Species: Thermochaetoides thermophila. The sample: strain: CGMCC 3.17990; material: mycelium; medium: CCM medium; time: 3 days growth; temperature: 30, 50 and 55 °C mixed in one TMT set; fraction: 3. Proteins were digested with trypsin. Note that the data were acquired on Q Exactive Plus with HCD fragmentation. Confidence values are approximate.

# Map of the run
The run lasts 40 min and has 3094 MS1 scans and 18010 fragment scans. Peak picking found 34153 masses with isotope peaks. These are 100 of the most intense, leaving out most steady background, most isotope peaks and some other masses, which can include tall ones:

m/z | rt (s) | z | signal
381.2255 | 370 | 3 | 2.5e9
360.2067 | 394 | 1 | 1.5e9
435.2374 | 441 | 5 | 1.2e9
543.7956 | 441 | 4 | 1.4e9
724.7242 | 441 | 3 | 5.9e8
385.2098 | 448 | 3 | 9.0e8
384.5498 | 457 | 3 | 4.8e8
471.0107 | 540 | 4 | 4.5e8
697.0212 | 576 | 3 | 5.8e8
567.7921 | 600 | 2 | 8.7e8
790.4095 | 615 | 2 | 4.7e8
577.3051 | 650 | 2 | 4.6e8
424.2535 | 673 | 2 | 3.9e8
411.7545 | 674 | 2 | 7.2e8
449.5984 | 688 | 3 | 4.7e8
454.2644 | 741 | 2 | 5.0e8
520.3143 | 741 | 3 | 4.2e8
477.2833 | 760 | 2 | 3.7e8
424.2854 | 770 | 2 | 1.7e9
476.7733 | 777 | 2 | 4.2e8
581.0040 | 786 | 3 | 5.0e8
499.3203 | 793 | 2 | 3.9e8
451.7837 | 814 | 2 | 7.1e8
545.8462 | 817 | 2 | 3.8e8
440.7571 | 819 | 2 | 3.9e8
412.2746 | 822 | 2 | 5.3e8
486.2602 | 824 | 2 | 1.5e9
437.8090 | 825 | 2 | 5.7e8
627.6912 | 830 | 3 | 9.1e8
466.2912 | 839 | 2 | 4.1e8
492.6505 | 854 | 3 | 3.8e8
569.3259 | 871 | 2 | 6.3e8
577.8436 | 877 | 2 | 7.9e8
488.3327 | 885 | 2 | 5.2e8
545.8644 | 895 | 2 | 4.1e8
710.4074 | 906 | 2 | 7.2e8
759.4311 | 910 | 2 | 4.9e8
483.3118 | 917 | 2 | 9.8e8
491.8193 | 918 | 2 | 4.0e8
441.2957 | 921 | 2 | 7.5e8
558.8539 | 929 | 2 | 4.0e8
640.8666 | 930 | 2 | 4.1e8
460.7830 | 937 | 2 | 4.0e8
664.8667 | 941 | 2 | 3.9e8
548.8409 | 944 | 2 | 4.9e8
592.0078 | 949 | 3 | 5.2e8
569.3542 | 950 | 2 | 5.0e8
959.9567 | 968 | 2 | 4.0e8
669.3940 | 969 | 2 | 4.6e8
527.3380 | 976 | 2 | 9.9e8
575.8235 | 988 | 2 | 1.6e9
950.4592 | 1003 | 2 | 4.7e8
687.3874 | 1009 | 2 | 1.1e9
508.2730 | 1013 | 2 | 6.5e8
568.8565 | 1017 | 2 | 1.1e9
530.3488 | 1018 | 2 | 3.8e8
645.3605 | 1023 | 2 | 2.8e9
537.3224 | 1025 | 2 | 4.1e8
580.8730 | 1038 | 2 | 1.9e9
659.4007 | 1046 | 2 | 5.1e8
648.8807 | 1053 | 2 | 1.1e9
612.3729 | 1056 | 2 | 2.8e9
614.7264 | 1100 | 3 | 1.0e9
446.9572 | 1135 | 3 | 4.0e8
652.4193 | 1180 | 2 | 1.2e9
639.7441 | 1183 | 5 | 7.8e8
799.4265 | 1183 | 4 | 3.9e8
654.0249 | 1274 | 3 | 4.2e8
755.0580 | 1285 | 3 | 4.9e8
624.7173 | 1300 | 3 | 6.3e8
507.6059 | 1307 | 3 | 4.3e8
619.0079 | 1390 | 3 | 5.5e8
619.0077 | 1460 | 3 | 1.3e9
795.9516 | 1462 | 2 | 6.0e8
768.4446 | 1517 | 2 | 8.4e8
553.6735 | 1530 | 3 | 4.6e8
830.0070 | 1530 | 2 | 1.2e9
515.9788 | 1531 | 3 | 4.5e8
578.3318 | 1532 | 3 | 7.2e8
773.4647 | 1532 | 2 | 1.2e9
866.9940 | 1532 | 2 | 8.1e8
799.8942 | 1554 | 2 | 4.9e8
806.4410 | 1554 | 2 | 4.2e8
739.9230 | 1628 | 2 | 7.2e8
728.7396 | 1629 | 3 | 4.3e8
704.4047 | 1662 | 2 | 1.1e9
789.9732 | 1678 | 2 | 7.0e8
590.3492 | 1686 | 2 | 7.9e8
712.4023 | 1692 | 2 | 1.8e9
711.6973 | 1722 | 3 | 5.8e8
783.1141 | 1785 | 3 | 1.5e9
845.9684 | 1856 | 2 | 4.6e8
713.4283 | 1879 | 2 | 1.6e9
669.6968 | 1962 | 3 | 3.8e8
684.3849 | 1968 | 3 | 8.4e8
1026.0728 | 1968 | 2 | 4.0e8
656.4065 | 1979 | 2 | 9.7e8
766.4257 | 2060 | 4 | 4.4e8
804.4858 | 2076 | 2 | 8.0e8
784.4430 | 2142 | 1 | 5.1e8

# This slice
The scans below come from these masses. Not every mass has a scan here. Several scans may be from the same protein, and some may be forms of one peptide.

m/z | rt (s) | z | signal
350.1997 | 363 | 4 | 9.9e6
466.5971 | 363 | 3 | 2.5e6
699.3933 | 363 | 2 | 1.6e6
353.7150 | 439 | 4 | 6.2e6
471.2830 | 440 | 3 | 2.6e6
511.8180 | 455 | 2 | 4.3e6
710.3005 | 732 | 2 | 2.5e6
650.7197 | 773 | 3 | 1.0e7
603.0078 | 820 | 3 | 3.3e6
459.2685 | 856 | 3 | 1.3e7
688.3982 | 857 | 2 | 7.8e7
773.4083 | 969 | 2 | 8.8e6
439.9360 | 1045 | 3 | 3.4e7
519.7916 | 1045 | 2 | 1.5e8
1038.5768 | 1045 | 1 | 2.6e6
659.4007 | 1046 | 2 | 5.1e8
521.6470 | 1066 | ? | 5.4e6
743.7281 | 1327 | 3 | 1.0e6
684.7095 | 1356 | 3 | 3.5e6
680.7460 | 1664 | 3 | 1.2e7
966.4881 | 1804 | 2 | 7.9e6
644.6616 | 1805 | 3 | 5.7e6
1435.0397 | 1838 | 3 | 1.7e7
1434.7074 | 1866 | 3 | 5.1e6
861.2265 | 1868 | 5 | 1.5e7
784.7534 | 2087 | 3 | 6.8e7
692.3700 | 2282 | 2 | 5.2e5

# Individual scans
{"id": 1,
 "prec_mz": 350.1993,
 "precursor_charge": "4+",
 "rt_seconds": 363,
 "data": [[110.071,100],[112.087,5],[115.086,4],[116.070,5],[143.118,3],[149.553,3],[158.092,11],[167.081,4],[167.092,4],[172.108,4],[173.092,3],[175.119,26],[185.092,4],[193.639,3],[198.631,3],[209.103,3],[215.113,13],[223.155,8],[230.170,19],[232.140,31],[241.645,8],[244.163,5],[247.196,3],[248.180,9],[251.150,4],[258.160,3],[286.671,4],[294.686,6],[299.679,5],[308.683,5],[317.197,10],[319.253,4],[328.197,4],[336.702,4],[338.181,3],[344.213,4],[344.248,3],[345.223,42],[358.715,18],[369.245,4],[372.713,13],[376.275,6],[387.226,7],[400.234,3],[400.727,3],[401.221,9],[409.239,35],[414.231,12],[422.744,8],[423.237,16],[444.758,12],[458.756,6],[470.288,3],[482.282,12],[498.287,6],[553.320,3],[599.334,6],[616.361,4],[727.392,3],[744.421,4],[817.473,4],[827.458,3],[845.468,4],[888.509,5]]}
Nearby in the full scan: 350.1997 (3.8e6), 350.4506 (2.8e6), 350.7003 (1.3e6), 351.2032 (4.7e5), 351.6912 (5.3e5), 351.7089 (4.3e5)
Peak labels: 175.119 (y1); 232.140 (y2); 345.223 (y3); 482.282 (y4); 241.645 (y4++); 553.320 (y5); 193.639 (b1++); 258.160 (b2++); 616.361 (b3); 308.683 (b3++); 744.421 (b4); 372.713 (b4++); 845.468 (b5); 423.237 (b5++); 458.756 (b6++); 158.092 (y1-NH3); 215.113 (y2-NH3); 328.197 (y3-NH3); 498.287 (b2-NH3); 599.334 (b3-NH3); 299.679 (b3-H2O++); 727.392 (b4-NH3); 827.458 (b5-H2O); 414.231 (b5-H2O++); 817.473 (a5); 173.092 (int. TA); 209.103 (int. AH); 223.155 (int. HI-CO); 251.150 (int. HI); 110.071 (immonium H); 112.087 (immonium R-NH3); 230.170 (tag ion)
Matches:
  (+229.16)-RETQTAHIGR [0.99]
Source protein: Uncharacterized protein (CTHT_0053670, G0SBI2, Chaetomium thermophilum)

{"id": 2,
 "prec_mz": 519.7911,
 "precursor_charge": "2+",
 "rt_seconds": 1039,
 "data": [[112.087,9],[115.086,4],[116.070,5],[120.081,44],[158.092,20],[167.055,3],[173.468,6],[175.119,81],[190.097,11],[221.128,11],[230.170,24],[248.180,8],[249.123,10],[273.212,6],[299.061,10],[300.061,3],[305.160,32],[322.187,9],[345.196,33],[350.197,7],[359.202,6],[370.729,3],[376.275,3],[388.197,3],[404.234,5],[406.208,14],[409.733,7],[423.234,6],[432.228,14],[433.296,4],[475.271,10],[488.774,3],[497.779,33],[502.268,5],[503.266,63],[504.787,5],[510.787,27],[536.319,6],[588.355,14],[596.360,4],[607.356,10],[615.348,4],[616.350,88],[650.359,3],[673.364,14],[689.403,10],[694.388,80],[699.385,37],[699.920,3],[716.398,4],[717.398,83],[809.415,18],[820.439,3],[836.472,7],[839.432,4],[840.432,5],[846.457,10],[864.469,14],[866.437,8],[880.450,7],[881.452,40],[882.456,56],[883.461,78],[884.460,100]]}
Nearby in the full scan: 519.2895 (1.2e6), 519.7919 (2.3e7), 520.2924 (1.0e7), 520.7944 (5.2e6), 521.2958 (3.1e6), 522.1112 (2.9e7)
Peak labels: 175.119 (y1); 322.187 (y2); 423.234 (y3); 536.319 (y4); 607.356 (y5); 694.388 (y6); 345.196 (b1); 432.228 (b2); 503.266 (b3); 616.350 (b4); 717.398 (b5); 864.469 (b6); 158.092 (y1-NH3); 305.160 (y2-NH3); 406.208 (y3-NH3); 699.385 (b5-H2O); 846.457 (b6-H2O); 404.234 (a2); 475.271 (a3); 588.355 (a4); 689.403 (a5); 836.472 (a6); 510.787 (precursor-H2O++); 221.128 (int. TF-CO); 249.123 (int. TF); 112.087 (immonium R-NH3); 120.081 (immonium F); 230.170 (tag ion)
Matches:
  (+229.16)-DSALTFR [0.99]
Source protein: Glucoamylase (CTHT_0020730, G0S3E5, Chaetomium thermophilum)

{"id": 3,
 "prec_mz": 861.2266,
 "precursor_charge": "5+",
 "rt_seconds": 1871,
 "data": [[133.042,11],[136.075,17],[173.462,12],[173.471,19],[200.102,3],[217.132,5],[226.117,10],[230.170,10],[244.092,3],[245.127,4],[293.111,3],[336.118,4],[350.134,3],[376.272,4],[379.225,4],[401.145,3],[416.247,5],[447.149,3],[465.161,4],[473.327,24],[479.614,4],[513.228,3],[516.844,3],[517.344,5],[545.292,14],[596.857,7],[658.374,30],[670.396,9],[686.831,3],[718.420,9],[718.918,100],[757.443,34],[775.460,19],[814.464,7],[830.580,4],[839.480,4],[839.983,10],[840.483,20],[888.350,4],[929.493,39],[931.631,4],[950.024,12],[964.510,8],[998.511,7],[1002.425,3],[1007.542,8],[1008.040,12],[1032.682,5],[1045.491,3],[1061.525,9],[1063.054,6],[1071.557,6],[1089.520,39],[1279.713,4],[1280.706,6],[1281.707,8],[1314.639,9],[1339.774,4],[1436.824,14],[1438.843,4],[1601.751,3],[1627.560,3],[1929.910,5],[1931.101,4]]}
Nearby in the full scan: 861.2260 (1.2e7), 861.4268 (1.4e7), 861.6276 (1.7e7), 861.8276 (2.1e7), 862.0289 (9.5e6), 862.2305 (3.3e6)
Peak labels: 376.272 (y1); 473.327 (y2); 830.580 (y3); 931.631 (y4); 1032.682 (y5); 516.844 (y5++); 596.857 (y6++); 1339.774 (y7); 670.396 (y7++); 1436.824 (y8); 718.918 (y8++); 479.614 (y8+++); 775.460 (y9++); 839.983 (y10++); 950.024 (y12++); 1007.542 (y13++); 1071.557 (y14++); 416.247 (b1); 545.292 (b2); 658.374 (b3); 757.443 (b4); 814.464 (b5); 929.493 (b6); 1089.520 (b7); 1314.639 (b9); 1601.751 (b12); 1063.054 (y14-NH3++); 1061.525 (a7); 200.102 (int. AQ); 217.132 (int. PF-CO); 226.117 (int. PQ); 244.092 (int. QN(+0.98)); 245.127 (int. PF); 293.111 (int. YE); 336.118 (int. N(+0.98)GY); 350.134 (int. GYE); 465.161 (int. N(+0.98)GYE); 513.228 (int. PQGTE); 964.510 (int. PFC(+57.02)TTK(+229.16)); 133.042 (immonium C(cam)); 136.075 (immonium Y); 230.170 (tag ion); 840.483 (y10++ 13C); 1008.040 (y13++ 13C)
Matches:
  (+229.16)-WELVGDC(+57.02)PQGTEC(+57.02)TNLAQN(+0.98)GYELPFC(+57.02)TTK(+229.16)PK(+229.16) [0.90]
Source protein: C3H1-type domain-containing protein (CTHT_0018490, G0S2U2, Chaetomium thermophilum)

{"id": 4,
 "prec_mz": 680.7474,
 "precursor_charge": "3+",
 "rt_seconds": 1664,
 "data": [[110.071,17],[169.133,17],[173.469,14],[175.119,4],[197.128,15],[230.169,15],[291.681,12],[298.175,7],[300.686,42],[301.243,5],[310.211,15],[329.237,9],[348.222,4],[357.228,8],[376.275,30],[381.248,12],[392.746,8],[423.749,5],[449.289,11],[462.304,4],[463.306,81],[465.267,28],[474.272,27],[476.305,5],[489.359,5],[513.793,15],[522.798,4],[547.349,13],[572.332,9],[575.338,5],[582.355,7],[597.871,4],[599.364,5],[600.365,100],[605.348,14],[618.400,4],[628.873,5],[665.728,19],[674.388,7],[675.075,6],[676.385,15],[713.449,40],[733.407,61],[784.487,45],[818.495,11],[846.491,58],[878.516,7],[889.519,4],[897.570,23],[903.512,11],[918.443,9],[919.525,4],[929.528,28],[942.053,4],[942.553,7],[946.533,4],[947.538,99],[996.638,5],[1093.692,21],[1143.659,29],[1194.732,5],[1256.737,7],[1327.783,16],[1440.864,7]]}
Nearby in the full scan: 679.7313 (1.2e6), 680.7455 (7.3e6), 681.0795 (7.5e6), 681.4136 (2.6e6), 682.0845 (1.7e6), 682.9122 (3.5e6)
Peak labels: 376.275 (y1); 463.306 (y2); 600.365 (y3); 300.686 (y3++); 713.449 (y4); 357.228 (y4++); 784.487 (y5); 392.746 (y5++); 897.570 (y6); 449.289 (y6++); 996.638 (y7); 1093.692 (y8); 547.349 (y8++); 1194.732 (y9); 597.871 (y9++); 329.237 (b1); 476.305 (b2); 605.348 (b3); 676.385 (b4); 733.407 (b5); 846.491 (b6); 947.538 (b7); 1143.659 (b9); 1256.737 (b10); 1327.783 (b11); 1440.864 (b12); 582.355 (y3-H2O); 291.681 (y3-H2O++); 348.222 (y4-H2O++); 929.528 (b7-H2O); 301.243 (a1); 818.495 (a6); 675.075 (precursor-NH3+++); 169.133 (int. PV-CO); 197.128 (int. PV); 298.175 (int. TPV); 310.211 (int. PVL); 381.248 (int. PVLA); 110.071 (immonium H); 230.169 (tag ion)
Matches:
  (+229.16)-VFEAGITPVLAIHSK(+229.16) [0.99]
Source protein: UNC-45/Cro1/She4 central domain-containing protein (CTHT_0004450, G0RXV7, Chaetomium thermophilum)

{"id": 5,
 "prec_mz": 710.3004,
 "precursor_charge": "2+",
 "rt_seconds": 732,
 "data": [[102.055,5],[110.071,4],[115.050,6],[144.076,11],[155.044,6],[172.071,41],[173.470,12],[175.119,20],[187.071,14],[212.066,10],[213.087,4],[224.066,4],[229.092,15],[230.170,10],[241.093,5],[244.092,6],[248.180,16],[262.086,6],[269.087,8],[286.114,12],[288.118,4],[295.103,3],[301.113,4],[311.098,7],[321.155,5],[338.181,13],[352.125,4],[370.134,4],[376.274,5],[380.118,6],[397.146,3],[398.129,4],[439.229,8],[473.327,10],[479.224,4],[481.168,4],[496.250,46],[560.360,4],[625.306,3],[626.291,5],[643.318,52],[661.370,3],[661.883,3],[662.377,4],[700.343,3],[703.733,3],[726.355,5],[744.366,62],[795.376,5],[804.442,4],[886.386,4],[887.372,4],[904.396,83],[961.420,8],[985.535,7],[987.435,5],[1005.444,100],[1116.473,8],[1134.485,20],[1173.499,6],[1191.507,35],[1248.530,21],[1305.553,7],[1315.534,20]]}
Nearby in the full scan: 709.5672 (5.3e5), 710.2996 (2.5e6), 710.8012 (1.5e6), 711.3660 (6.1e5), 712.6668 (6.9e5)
Peak labels: 175.119 (y1); 338.181 (y2); 439.229 (y3); 496.250 (y4); 643.318 (y5); 744.366 (y6); 904.396 (y7); 1005.444 (y8); 1134.485 (y9); 1191.507 (y10); 1248.530 (y11); 1305.553 (y12); 172.071 (b2); 229.092 (b3); 286.114 (b4); 321.155 (y2-NH3); 479.224 (y4-NH3); 625.306 (y5-H2O); 626.291 (y5-NH3); 726.355 (y6-H2O); 886.386 (y7-H2O); 887.372 (y7-NH3); 987.435 (y8-H2O); 1116.473 (y9-H2O); 1173.499 (y10-H2O); 155.044 (b2-NH3); 212.066 (b3-NH3); 269.087 (b4-NH3); 397.146 (b5-H2O); 398.129 (b5-NH3); 144.076 (a2); 115.050 (int. GG); 187.071 (int. GE); 244.092 (int. GGE); 262.086 (int. TC(+57.02)); 288.118 (int. GET); 301.113 (int. GGGE); 102.055 (immonium E)
Matches:
  NGGGETC(+57.02)TFGTYR [0.99]
Source protein: C3H1-type domain-containing protein (CTHT_0018490, G0S2U2, Chaetomium thermophilum)

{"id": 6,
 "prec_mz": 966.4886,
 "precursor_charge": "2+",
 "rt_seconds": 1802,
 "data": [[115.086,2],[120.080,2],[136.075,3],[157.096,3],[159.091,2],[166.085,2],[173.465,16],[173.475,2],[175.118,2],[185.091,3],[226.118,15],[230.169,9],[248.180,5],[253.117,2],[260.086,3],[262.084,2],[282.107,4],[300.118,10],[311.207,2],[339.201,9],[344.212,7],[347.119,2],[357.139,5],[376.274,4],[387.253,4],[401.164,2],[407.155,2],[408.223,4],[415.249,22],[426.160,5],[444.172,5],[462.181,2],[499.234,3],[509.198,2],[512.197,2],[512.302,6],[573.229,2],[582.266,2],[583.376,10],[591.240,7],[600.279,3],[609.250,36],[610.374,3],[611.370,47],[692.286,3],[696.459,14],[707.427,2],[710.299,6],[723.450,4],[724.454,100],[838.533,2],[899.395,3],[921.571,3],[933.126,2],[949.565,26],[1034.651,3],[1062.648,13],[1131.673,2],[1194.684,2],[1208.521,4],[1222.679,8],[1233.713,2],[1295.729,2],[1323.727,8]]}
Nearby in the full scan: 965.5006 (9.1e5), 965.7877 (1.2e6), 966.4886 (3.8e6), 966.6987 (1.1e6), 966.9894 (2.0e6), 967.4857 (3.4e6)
Peak labels: 166.085 (y1); 253.117 (y2); 512.197 (y5); 609.250 (y6); 710.299 (y7); 1208.521 (y11); 344.212 (b1); 415.249 (b2); 512.302 (b3); 611.370 (b4); 724.454 (b5); 949.565 (b7); 1062.648 (b8); 1222.679 (b9); 1323.727 (b10); 407.155 (y4-H2O); 591.240 (y6-H2O); 692.286 (y7-H2O); 707.427 (b5-NH3); 387.253 (a2); 583.376 (a4); 696.459 (a5); 921.571 (a7); 1034.651 (a8); 1194.684 (a9); 1295.729 (a10); 157.096 (int. PS-CO); 185.091 (int. PS); 226.118 (int. PQ); 260.086 (int. SDG); 262.084 (int. C(+57.02)T); 282.107 (int. PSD-H2O); 300.118 (int. PSD); 339.201 (int. LPQ); 347.119 (int. SDGS); 357.139 (int. PSDG); 401.164 (int. TPSD); 444.172 (int. PSDGS); 499.234 (int. PQIC(+57.02)); 600.279 (int. PQIC(+57.02)T); 120.080 (immonium F); 230.169 (tag ion)
Matches:
  (+229.16)-NAPVLPQIC(+57.02)TPSDGSF [0.99]
Source protein: Glucoamylase (CTHT_0020730, G0S3E5, Chaetomium thermophilum)

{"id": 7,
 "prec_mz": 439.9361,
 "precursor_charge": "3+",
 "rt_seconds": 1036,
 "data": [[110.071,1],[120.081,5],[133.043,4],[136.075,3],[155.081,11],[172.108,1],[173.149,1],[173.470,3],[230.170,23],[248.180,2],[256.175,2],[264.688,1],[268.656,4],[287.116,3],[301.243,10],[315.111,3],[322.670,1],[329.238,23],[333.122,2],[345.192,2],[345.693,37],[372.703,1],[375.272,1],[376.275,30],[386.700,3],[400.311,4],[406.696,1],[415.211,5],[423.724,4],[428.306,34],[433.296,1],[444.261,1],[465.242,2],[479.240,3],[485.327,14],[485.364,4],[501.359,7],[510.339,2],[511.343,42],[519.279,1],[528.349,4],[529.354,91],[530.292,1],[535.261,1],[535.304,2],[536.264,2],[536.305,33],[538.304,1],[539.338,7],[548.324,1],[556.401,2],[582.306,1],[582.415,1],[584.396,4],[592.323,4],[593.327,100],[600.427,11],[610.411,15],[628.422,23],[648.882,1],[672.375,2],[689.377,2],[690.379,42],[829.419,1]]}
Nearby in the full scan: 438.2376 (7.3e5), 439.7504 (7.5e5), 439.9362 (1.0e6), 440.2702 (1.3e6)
Peak labels: 376.275 (y1); 536.305 (y2); 268.656 (y2++); 593.327 (y3); 690.379 (y4); 345.693 (y4++); 329.238 (b1); 428.306 (b2); 529.354 (b3); 628.422 (b4); 519.279 (y2-NH3); 511.343 (b3-H2O); 610.411 (b4-H2O); 301.243 (a1); 400.311 (a2); 501.359 (a3); 600.427 (a4); 155.081 (int. PG); 315.111 (int. PGC(+57.02)); 133.043 (immonium C(cam)); 230.170 (tag ion)
Matches:
  (+229.16)-VVTVPGC(+57.02)K(+229.16) [0.99]
Source protein: Glucoamylase (CTHT_0020730, G0S3E5, Chaetomium thermophilum)

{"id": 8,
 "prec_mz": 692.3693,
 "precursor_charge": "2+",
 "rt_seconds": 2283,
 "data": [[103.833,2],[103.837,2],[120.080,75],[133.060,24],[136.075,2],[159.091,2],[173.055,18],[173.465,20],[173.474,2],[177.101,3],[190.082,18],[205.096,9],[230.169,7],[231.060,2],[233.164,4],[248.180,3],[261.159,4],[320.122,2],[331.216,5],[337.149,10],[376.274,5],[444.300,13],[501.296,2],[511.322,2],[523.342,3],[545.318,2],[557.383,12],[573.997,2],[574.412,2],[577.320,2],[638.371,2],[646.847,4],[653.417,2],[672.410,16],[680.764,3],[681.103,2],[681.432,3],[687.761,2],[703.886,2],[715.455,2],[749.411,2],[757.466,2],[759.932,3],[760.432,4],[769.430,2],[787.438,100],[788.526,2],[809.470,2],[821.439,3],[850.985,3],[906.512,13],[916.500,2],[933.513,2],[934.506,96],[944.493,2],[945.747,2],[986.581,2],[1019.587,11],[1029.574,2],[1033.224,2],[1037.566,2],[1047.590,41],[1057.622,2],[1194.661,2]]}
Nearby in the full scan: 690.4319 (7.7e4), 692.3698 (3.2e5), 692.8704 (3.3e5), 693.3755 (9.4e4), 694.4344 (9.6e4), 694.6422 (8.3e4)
Peak labels: 133.060 (y1); 190.082 (y2); 337.149 (y3); 331.216 (b1); 444.300 (b2); 557.383 (b3); 672.410 (b4); 787.438 (b5); 934.506 (b6); 1047.590 (b7); 1194.661 (b8); 173.055 (y2-NH3); 320.122 (y3-NH3); 769.430 (b5-H2O); 916.500 (b6-H2O); 1029.574 (b7-H2O); 906.512 (a6); 177.101 (int. FG-CO); 205.096 (int. FG); 231.060 (int. DD); 233.164 (int. FL-CO); 261.159 (int. FL); 120.080 (immonium F); 230.169 (tag ion)
Matches:
  (+229.16)-TIIDDFLFGN [0.99]
Source protein: Glucoamylase (CTHT_0020730, G0S3E5, Chaetomium thermophilum)

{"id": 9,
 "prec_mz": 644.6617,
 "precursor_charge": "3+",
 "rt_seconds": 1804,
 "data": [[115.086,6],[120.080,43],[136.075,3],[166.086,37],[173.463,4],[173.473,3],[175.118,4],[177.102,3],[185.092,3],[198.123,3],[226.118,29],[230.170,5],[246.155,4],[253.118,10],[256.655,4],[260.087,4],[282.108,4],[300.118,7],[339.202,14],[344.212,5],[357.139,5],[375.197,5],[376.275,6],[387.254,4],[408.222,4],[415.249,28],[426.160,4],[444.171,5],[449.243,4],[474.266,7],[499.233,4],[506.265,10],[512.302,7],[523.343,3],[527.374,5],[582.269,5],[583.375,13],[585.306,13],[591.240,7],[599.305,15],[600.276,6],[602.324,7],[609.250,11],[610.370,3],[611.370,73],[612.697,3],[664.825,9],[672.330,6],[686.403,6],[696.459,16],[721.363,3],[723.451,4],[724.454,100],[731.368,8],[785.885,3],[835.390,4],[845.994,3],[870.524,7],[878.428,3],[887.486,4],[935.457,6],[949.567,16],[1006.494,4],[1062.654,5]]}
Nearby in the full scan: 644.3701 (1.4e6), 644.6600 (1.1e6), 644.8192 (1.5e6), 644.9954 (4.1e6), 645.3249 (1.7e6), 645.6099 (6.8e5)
Same neutral mass as scan 6, at another charge and at about the same time. The peaks in common include scan 6's b3, b4, b5, b7, b8, y1, y2 and y6.
Peak labels: 166.086 (y1); 253.118 (y2); 609.250 (y6); 344.212 (b1); 415.249 (b2); 512.302 (b3); 611.370 (b4); 724.454 (b5); 949.567 (b7); 1062.654 (b8); 591.240 (y6-H2O); 387.254 (a2); 583.375 (a4); 696.459 (a5); 185.092 (int. PS); 198.123 (int. PQ-CO); 226.118 (int. PQ); 260.087 (int. SDG); 282.108 (int. PSD-H2O); 300.118 (int. PSD); 339.202 (int. LPQ); 357.139 (int. PSDG); 444.171 (int. PSDGS); 499.233 (int. PQIC(+57.02)); 600.276 (int. PQIC(+57.02)T); 120.080 (immonium F); 230.170 (tag ion)
Matches:
  (+229.16)-NAPVLPQIC(+57.02)TPSDGSF [0.99]
Source protein: Glucoamylase (CTHT_0020730, G0S3E5, Chaetomium thermophilum)

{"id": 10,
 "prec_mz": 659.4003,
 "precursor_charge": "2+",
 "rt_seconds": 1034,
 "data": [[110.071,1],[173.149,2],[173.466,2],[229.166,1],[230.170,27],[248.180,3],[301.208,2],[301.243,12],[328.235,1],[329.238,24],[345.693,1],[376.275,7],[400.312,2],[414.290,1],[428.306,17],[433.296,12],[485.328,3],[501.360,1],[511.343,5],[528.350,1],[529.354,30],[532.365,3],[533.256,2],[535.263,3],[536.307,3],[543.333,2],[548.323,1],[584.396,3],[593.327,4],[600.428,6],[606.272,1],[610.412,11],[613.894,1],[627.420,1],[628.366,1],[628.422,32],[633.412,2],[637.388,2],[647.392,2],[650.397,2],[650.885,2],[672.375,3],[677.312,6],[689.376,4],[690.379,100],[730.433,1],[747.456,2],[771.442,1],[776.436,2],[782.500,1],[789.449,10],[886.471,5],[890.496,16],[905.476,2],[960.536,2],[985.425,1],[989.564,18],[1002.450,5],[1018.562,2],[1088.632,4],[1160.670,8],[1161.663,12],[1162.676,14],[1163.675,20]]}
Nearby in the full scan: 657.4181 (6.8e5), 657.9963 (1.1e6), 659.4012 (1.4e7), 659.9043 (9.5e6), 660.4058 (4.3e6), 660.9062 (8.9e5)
Same neutral mass as scan 7, in a different charge state and at about the same time. The peaks in common include that scan's b2, b3, b4, y1, y2, y3, y4 and y4++.
Peak labels: 376.275 (y1); 536.307 (y2); 593.327 (y3); 690.379 (y4); 345.693 (y4++); 789.449 (y5); 890.496 (y6); 989.564 (y7); 329.238 (b1); 428.306 (b2); 529.354 (b3); 628.422 (b4); 782.500 (b6); 511.343 (b3-H2O); 610.412 (b4-H2O); 301.243 (a1); 400.312 (a2); 501.360 (a3); 600.428 (a4); 650.397 (precursor-H2O++); 650.885 (precursor-NH3++); 230.170 (tag ion)
Matches:
  (+229.16)-VVTVPGC(+57.02)K(+229.16) [0.99]
Source protein: Glucoamylase (CTHT_0020730, G0S3E5, Chaetomium thermophilum)

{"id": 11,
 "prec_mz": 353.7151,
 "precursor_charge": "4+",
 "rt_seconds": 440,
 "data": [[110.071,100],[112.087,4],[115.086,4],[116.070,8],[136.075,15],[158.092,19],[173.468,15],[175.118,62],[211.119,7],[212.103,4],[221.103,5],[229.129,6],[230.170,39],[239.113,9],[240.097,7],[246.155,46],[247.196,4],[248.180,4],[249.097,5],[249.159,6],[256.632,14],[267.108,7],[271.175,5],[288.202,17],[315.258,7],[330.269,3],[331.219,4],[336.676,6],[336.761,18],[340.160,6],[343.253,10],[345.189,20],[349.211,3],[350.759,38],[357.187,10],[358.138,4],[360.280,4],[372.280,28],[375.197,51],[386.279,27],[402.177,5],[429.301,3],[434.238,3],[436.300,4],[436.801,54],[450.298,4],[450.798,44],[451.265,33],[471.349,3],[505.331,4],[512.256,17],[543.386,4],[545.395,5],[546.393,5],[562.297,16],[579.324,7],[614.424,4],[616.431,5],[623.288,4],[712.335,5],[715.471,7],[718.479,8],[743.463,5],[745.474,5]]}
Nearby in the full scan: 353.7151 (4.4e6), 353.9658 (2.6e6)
Peak labels: 175.118 (y1); 246.155 (y2); 375.197 (y3); 512.256 (y4); 256.632 (y4++); 712.335 (y6); 343.253 (b1); 350.759 (b2++); 386.279 (b3++); 450.798 (b4++); 158.092 (y1-NH3); 229.129 (y2-NH3); 357.187 (y3-H2O); 623.288 (y5-H2O); 315.258 (a1); 349.211 (precursor-H2O++++); 239.113 (int. EH-CO); 249.097 (int. EH-H2O); 267.108 (int. EH); 429.301 (int. K(+229.16)A); 110.071 (immonium H); 112.087 (immonium R-NH3); 230.170 (tag ion)
Matches:
  (+229.16)-LK(+229.16)AEHEAR [0.99]
Source protein: Putative cell fusion protein (CTHT_0014600, G0S1S1, Chaetomium thermophilum)

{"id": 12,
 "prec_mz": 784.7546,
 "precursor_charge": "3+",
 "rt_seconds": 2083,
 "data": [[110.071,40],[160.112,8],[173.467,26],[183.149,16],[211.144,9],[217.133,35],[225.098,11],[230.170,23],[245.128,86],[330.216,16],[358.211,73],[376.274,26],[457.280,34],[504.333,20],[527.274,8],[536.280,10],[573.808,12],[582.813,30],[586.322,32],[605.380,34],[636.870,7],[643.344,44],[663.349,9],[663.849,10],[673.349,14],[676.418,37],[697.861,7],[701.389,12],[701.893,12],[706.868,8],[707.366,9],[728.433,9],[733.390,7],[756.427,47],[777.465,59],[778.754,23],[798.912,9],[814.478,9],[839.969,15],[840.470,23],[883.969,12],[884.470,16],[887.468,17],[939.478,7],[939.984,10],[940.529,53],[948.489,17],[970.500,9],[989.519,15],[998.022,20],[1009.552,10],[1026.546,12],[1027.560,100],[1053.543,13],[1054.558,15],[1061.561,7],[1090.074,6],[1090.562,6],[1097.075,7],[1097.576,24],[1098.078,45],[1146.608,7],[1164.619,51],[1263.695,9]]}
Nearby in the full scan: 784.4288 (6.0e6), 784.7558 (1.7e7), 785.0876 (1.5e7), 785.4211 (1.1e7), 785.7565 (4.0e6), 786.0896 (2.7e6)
Peak labels: -
Matches: none found

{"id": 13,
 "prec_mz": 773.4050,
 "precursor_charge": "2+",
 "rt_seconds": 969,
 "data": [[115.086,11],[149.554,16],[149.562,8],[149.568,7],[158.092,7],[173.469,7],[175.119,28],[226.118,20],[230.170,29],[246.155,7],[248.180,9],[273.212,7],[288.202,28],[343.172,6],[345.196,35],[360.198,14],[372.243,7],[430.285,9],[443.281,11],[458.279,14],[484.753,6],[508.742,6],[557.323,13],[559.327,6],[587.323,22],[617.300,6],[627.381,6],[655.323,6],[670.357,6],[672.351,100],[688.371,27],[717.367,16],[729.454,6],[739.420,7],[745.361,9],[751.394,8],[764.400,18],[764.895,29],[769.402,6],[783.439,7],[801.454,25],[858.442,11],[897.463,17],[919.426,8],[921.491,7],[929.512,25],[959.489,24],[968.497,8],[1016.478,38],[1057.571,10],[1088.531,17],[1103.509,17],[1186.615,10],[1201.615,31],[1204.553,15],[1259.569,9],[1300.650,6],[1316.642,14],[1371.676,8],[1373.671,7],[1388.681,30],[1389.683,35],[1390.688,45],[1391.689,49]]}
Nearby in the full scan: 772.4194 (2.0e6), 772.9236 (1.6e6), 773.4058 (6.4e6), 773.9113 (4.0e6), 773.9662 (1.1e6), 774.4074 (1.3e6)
Peak labels: 175.119 (y1); 246.155 (y2); 360.198 (y3); 617.300 (y5); 745.361 (y6); 858.442 (y7); 959.489 (y8); 1088.531 (y9); 1201.615 (y10); 345.196 (b1); 458.279 (b2); 587.323 (b3); 688.371 (b4); 801.454 (b5); 929.512 (b6); 1057.571 (b7); 1186.615 (b8); 1300.650 (b9); 158.092 (y1-NH3); 343.172 (y3-NH3); 670.357 (b4-H2O); 783.439 (b5-H2O); 430.285 (a2); 559.327 (a3); 764.400 (precursor-H2O++); 764.895 (precursor-NH3++); 230.170 (tag ion)
Matches:
  (+229.16)-DLETLQQENAR [0.99]
Source protein: Putative cell fusion protein (CTHT_0014600, G0S1S1, Chaetomium thermophilum)

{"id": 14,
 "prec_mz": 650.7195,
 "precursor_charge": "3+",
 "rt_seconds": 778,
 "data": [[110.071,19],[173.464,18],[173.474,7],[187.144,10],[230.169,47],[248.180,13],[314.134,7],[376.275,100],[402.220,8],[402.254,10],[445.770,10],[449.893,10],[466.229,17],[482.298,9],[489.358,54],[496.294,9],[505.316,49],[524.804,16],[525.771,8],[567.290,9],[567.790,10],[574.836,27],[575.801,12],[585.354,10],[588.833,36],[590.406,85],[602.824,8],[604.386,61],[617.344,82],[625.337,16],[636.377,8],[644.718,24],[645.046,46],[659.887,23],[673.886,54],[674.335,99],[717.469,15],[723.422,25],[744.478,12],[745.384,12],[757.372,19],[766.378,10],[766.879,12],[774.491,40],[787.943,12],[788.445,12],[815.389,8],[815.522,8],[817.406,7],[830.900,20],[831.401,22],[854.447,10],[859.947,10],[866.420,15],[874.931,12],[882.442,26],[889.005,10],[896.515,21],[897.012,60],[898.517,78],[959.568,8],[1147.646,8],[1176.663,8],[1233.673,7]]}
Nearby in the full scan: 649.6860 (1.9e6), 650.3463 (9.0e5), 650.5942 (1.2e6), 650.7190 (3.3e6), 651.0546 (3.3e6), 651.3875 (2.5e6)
Peak labels: 376.275 (y1); 505.316 (y2); 604.386 (y3); 717.469 (y4); 774.491 (y5); 959.568 (y7); 1147.646 (y9); 402.254 (b3++); 445.770 (b4++); 496.294 (b5++); 524.804 (b6++); 1176.663 (b7); 588.833 (b7++); 1233.673 (b8); 617.344 (b8++); 673.886 (b9++); 723.422 (b10++); 787.943 (b11++); 644.718 (precursor-H2O+++); 645.046 (precursor-NH3+++); 230.169 (tag ion); 788.445 (b11++ 13C)
Matches:
  (+229.16)-K(+229.16)SESTGQGLVEK(+229.16) [0.99]
Source protein: Uncharacterized protein (CTHT_0053670, G0SBI2, Chaetomium thermophilum)

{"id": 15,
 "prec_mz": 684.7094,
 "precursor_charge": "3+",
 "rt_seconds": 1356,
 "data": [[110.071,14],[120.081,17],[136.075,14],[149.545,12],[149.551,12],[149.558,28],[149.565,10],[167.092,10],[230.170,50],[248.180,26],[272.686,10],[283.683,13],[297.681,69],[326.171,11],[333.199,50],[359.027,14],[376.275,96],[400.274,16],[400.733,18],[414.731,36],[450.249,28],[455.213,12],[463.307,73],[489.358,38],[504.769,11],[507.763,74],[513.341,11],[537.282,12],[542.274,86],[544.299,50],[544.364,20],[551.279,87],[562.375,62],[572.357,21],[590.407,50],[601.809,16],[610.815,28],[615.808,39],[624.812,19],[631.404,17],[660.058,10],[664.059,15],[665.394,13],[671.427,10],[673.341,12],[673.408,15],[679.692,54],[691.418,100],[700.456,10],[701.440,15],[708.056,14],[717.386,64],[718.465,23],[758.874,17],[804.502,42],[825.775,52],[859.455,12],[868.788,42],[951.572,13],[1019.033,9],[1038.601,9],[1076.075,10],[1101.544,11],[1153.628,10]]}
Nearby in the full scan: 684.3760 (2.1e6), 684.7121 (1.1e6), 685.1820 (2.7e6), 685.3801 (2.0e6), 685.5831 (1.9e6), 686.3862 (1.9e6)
Peak labels: 376.275 (y1); 463.307 (y2); 562.375 (y3); 691.418 (y4); 804.502 (y5); 951.572 (y6); 1038.601 (y7); 1153.628 (y8); 400.274 (b2); 297.681 (b3++); 665.394 (b4); 333.199 (b4++); 414.731 (b5++); 450.249 (b6++); 507.763 (b7++); 1101.544 (b8); 551.279 (b8++); 624.812 (b9++); 544.364 (y3-H2O); 272.686 (y3-H2O++); 673.408 (y4-H2O); 542.274 (b8-H2O++); 615.808 (b9-H2O++); 110.071 (immonium H); 120.081 (immonium F); 136.075 (immonium Y); 230.170 (tag ion)
Matches:
  (+229.16)-AVH(+57.02)AYADSFIEVSK(+229.16) [0.90]
Source protein: Glucoamylase (CTHT_0020730, G0S3E5, Chaetomium thermophilum)

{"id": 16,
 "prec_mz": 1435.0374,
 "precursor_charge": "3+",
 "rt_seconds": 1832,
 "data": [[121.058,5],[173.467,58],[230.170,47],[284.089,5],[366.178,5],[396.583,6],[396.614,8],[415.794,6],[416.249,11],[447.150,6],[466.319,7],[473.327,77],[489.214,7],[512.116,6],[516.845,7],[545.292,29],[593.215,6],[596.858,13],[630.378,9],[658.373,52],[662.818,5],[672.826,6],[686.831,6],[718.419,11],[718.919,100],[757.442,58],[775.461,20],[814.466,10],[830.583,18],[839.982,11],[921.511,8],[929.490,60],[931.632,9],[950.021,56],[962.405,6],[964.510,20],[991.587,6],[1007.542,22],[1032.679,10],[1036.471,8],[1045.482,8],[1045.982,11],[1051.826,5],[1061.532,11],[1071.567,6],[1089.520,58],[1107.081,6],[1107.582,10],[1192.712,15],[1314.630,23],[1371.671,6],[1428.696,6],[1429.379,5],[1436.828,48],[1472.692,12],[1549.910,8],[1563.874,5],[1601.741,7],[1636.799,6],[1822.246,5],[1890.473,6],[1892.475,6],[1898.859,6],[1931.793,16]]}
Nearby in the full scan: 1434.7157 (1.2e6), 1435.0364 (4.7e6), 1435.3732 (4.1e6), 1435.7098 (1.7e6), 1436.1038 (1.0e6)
Peak labels: 473.327 (y2); 830.583 (y3); 415.794 (y3++); 931.632 (y4); 466.319 (y4++); 1032.679 (y5); 516.845 (y5++); 1192.712 (y6); 596.858 (y6++); 1436.828 (y8); 718.919 (y8++); 1549.910 (y9); 775.461 (y9++); 839.982 (y10++); 921.511 (y11++); 950.021 (y12++); 1007.542 (y13++); 1071.567 (y14++); 1107.081 (y15++); 416.249 (b1); 545.292 (b2); 658.373 (b3); 757.442 (b4); 814.466 (b5); 929.490 (b6); 1089.520 (b7); 1314.630 (b9); 1472.692 (b11); 1601.741 (b12); 630.378 (a3); 1061.532 (a7); 1428.696 (precursor-H2O+++); 489.214 (int. C(+57.02)TNL); 964.510 (int. PFC(+57.02)TTK(+229.16)); 230.170 (tag ion); 1107.582 (y15++ 13C)
Matches:
  (+229.16)-WELVGDC(+57.02)PQGTEC(+57.02)TNLAQN(+0.98)GYELPFC(+57.02)TTK(+229.16)PK(+229.16) picked at isotope +1 [0.90]
Source protein: C3H1-type domain-containing protein (CTHT_0018490, G0S2U2, Chaetomium thermophilum)

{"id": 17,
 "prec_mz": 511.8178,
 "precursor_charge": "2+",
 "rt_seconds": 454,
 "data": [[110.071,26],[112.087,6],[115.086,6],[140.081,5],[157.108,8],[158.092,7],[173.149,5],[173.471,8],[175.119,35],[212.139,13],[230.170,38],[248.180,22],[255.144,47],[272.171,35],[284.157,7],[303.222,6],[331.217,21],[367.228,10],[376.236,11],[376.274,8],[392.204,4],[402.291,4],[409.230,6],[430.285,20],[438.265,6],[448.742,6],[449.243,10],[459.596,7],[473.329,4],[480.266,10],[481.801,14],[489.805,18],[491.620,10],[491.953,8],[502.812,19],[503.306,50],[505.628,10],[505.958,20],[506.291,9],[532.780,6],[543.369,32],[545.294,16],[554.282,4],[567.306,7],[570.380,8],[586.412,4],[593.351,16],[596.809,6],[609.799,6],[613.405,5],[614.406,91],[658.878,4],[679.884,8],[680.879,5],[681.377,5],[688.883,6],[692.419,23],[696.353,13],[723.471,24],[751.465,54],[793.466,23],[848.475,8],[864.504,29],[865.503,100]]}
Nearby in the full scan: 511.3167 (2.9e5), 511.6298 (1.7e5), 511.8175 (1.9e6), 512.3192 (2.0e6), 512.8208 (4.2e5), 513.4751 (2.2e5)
Peak labels: 175.119 (y1); 272.171 (y2); 409.230 (y3); 480.266 (y4); 593.351 (y5); 692.419 (y6); 331.217 (b1); 430.285 (b2); 543.369 (b3); 614.406 (b4); 751.465 (b5); 376.236 (b5++); 157.108 (y1-H2O); 158.092 (y1-NH3); 255.144 (y2-NH3); 392.204 (y3-NH3); 367.228 (b5-H2O++); 303.222 (a1); 402.291 (a2); 586.412 (a4); 723.471 (a5); 502.812 (precursor-H2O++); 503.306 (precursor-NH3++); 110.071 (immonium H); 112.087 (immonium R-NH3); 230.170 (tag ion)
Matches:
  (+229.16)-TVIAHPR [0.99]
Source protein: UNC-45/Cro1/She4 central domain-containing protein (CTHT_0004450, G0RXV7, Chaetomium thermophilum)

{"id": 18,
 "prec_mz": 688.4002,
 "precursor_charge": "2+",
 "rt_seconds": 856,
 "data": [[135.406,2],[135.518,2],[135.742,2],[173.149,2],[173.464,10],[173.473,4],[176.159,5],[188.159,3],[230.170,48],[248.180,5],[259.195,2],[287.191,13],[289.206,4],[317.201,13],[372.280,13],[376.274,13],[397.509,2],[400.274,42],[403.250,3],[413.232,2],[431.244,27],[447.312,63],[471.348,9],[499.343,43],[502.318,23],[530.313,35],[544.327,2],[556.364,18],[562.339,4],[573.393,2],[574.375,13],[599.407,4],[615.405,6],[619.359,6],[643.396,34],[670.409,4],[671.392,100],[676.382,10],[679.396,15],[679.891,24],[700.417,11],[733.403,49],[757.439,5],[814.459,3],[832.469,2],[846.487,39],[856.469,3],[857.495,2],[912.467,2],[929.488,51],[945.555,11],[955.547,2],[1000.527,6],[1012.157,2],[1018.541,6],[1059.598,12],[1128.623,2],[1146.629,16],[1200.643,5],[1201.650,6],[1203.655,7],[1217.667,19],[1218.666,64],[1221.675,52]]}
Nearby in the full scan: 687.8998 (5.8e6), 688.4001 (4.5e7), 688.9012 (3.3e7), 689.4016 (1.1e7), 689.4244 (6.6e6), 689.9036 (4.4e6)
Peak labels: 376.274 (y1); 447.312 (y2); 562.339 (y3); 619.359 (y4); 676.382 (y5); 733.403 (y6); 846.487 (y7); 945.555 (y8); 1059.598 (y9); 317.201 (b1); 431.244 (b2); 530.313 (b3); 643.396 (b4); 700.417 (b5); 757.439 (b6); 814.459 (b7); 929.488 (b8); 1000.527 (b9); 544.327 (y3-H2O); 413.232 (b2-H2O); 912.467 (b8-NH3); 289.206 (a1); 403.250 (a2); 502.318 (a3); 615.405 (a4); 679.396 (precursor-H2O++); 679.891 (precursor-NH3++); 230.170 (tag ion)
Matches:
  (+229.16)-SNVLGGGDAK(+229.16) [0.99]
Source protein: Uncharacterized protein (CTHT_0053670, G0SBI2, Chaetomium thermophilum)

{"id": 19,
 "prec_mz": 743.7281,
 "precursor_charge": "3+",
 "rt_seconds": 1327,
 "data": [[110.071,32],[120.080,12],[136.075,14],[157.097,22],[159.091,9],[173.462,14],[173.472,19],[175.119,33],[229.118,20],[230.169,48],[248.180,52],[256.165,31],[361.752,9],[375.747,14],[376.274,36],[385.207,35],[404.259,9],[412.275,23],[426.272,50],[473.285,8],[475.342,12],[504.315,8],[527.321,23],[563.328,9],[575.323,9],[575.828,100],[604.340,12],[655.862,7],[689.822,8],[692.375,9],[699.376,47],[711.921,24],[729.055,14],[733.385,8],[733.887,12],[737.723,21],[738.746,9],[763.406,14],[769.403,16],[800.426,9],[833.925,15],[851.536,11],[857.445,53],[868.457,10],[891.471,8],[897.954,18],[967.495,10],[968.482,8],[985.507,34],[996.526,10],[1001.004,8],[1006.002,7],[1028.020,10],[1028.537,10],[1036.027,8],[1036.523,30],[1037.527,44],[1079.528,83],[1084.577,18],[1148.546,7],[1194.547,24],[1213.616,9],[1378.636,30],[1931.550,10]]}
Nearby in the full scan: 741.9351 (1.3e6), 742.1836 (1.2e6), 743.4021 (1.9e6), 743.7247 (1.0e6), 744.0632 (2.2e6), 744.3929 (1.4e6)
Peak labels: 175.119 (y1); 563.328 (y4); 692.375 (y5); 763.406 (y6); 891.471 (y7); 1079.528 (y9); 1194.547 (y10); 1378.636 (y12); 689.822 (y12++); 375.747 (b2++); 851.536 (b3); 426.272 (b3++); 575.828 (b6++); 604.340 (b7++); 733.887 (b9++); 769.403 (b10++); 833.925 (b11++); 897.954 (b12++); 737.723 (precursor-H2O+++); 120.080 (immonium F); 136.075 (immonium Y); 230.169 (tag ion)
Matches:
  (+229.16)-K(+229.16)YTPSN(+0.98)GMQAEQFLR [0.99]
Source protein: Glucoamylase (CTHT_0020730, G0S3E5, Chaetomium thermophilum)

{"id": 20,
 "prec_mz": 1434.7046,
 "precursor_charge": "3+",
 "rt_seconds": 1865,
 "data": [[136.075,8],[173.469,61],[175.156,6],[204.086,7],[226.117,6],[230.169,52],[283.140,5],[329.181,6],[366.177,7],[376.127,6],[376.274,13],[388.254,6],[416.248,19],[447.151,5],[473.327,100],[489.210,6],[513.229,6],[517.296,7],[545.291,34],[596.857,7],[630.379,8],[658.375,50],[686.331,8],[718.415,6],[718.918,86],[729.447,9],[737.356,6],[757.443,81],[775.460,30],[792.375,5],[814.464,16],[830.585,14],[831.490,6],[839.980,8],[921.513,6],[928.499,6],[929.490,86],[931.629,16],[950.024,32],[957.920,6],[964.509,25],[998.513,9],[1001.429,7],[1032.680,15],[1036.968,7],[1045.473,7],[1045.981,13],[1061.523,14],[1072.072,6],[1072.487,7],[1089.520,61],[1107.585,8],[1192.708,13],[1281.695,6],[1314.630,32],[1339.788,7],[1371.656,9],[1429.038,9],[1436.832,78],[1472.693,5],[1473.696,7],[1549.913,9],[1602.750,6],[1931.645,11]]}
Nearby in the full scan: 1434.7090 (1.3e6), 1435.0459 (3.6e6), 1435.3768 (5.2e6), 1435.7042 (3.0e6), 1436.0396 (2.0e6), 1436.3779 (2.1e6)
The same neutral mass as scan 3, in a different charge state and at about the same time. Shared peaks include that scan's y5, y6++, y7, y8, y8++, y9++, y10++ and y12++.
Peak labels: 376.274 (y1); 473.327 (y2); 830.585 (y3); 931.629 (y4); 1032.680 (y5); 1192.708 (y6); 596.857 (y6++); 1339.788 (y7); 1436.832 (y8); 718.918 (y8++); 1549.913 (y9); 775.460 (y9++); 839.980 (y10++); 921.513 (y11++); 950.024 (y12++); 416.248 (b1); 545.291 (b2); 658.375 (b3); 757.443 (b4); 814.464 (b5); 929.490 (b6); 1089.520 (b7); 1314.630 (b9); 1371.656 (b10); 1472.693 (b11); 388.254 (a1); 517.296 (a2); 630.379 (a3); 729.447 (a4); 1061.523 (a7); 1429.038 (precursor-NH3+++); 226.117 (int. PQ); 283.140 (int. PQG); 329.181 (int. TNL); 376.127 (int. C(+57.02)TN); 489.210 (int. C(+57.02)TNL); 513.229 (int. PQGTE); 964.509 (int. PFC(+57.02)TTK(+229.16)); 136.075 (immonium Y); 230.169 (tag ion); 1473.696 (b11 13C)
Matches:
  (+229.16)-WELVGDC(+57.02)PQGTEC(+57.02)TNLAQN(+0.98)GYELPFC(+57.02)TTK(+229.16)PK(+229.16) [0.80]
Source protein: C3H1-type domain-containing protein (CTHT_0018490, G0S2U2, Chaetomium thermophilum), if the peptide is right

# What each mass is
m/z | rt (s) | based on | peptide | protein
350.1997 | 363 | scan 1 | (+229.16)-RETQTAHIGR | Uncharacterized protein (G0SBI2)
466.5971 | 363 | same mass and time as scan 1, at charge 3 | (+229.16)-RETQTAHIGR | Uncharacterized protein (G0SBI2)
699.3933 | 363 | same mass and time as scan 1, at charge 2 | (+229.16)-RETQTAHIGR | Uncharacterized protein (G0SBI2)
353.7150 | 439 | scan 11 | (+229.16)-LK(+229.16)AEHEAR | Putative cell fusion protein (G0S1S1)
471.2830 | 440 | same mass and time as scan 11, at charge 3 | (+229.16)-LK(+229.16)AEHEAR | Putative cell fusion protein (G0S1S1)
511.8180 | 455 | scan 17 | (+229.16)-TVIAHPR | UNC-45/Cro1/She4 central domain-containing protein (G0RXV7)
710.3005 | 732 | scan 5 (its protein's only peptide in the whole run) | NGGGETC(+57.02)TFGTYR | C3H1-type domain-containing protein (G0S2U2) (rests on one peptide)
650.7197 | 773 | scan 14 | (+229.16)-K(+229.16)SESTGQGLVEK(+229.16) | Uncharacterized protein (G0SBI2)
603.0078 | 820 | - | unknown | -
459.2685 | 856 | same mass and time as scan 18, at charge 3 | (+229.16)-SNVLGGGDAK(+229.16) | Uncharacterized protein (G0SBI2)
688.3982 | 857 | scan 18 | (+229.16)-SNVLGGGDAK(+229.16) | Uncharacterized protein (G0SBI2)
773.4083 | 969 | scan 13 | (+229.16)-DLETLQQENAR | Putative cell fusion protein (G0S1S1)
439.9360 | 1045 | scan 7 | (+229.16)-VVTVPGC(+57.02)K(+229.16) | Glucoamylase (G0S3E5)
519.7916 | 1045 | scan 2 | (+229.16)-DSALTFR | Glucoamylase (G0S3E5)
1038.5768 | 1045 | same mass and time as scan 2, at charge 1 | (+229.16)-DSALTFR | Glucoamylase (G0S3E5)
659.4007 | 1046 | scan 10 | (+229.16)-VVTVPGC(+57.02)K(+229.16) | Glucoamylase (G0S3E5)
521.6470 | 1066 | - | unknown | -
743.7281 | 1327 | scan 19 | (+229.16)-K(+229.16)YTPSN(+0.98)GMQAEQFLR | Glucoamylase (G0S3E5)
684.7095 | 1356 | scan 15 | (+229.16)-AVH(+57.02)AYADSFIEVSK(+229.16) | Glucoamylase (G0S3E5)
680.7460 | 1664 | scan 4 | (+229.16)-VFEAGITPVLAIHSK(+229.16) | UNC-45/Cro1/She4 central domain-containing protein (G0RXV7)
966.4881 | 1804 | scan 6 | (+229.16)-NAPVLPQIC(+57.02)TPSDGSF | Glucoamylase (G0S3E5)
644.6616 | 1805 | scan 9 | (+229.16)-NAPVLPQIC(+57.02)TPSDGSF | Glucoamylase (G0S3E5)
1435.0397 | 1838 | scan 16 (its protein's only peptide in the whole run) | (+229.16)-WELVGDC(+57.02)PQGTEC(+57.02)TNLAQN(+0.98)GYELPFC(+57.02)TTK(+229.16)PK(+229.16) picked at isotope +1 | C3H1-type domain-containing protein (G0S2U2) (rests on one peptide)
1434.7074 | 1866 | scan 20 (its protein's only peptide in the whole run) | (+229.16)-WELVGDC(+57.02)PQGTEC(+57.02)TNLAQN(+0.98)GYELPFC(+57.02)TTK(+229.16)PK(+229.16) (uncertain) | C3H1-type domain-containing protein (G0S2U2), if the peptide is right (rests on one peptide)
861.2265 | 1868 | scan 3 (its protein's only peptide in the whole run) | (+229.16)-WELVGDC(+57.02)PQGTEC(+57.02)TNLAQN(+0.98)GYELPFC(+57.02)TTK(+229.16)PK(+229.16) | C3H1-type domain-containing protein (G0S2U2) (rests on one peptide)
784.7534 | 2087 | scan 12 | unknown | -
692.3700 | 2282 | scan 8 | (+229.16)-TIIDDFLFGN | Glucoamylase (G0S3E5)

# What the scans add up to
- Scans 1, 14 and 18: 3 peptides of Uncharacterized protein (CTHT_0053670, G0SBI2, Chaetomium thermophilum). These scans cover residues 70-79, 112-121 and 145-156 of its 165 residues.
- Scans 2, 6, 7, 8, 9, 10, 15 and 19: 6 peptides of Glucoamylase (CTHT_0020730, G0S3E5, Chaetomium thermophilum). These scans cover residues 112-128, 440-468, 508-523 and 631-638 of its 663 residues.
- Scans 3, 5 and 16: 2 peptides of C3H1-type domain-containing protein (CTHT_0018490, G0S2U2, Chaetomium thermophilum). These scans cover residues 31-43 and 60-90 of its 162 residues. Scan 20 may belong here too.
- Scans 4 and 17: 2 peptides of UNC-45/Cro1/She4 central domain-containing protein (CTHT_0004450, G0RXV7, Chaetomium thermophilum). These scans cover residues 395-409 and 623-629 of its 709 residues.
- Scans 11 and 13: 2 peptides of Putative cell fusion protein (CTHT_0014600, G0S1S1, Chaetomium thermophilum). These scans cover residues 972-979 and 1327-1337 of its 1512 residues.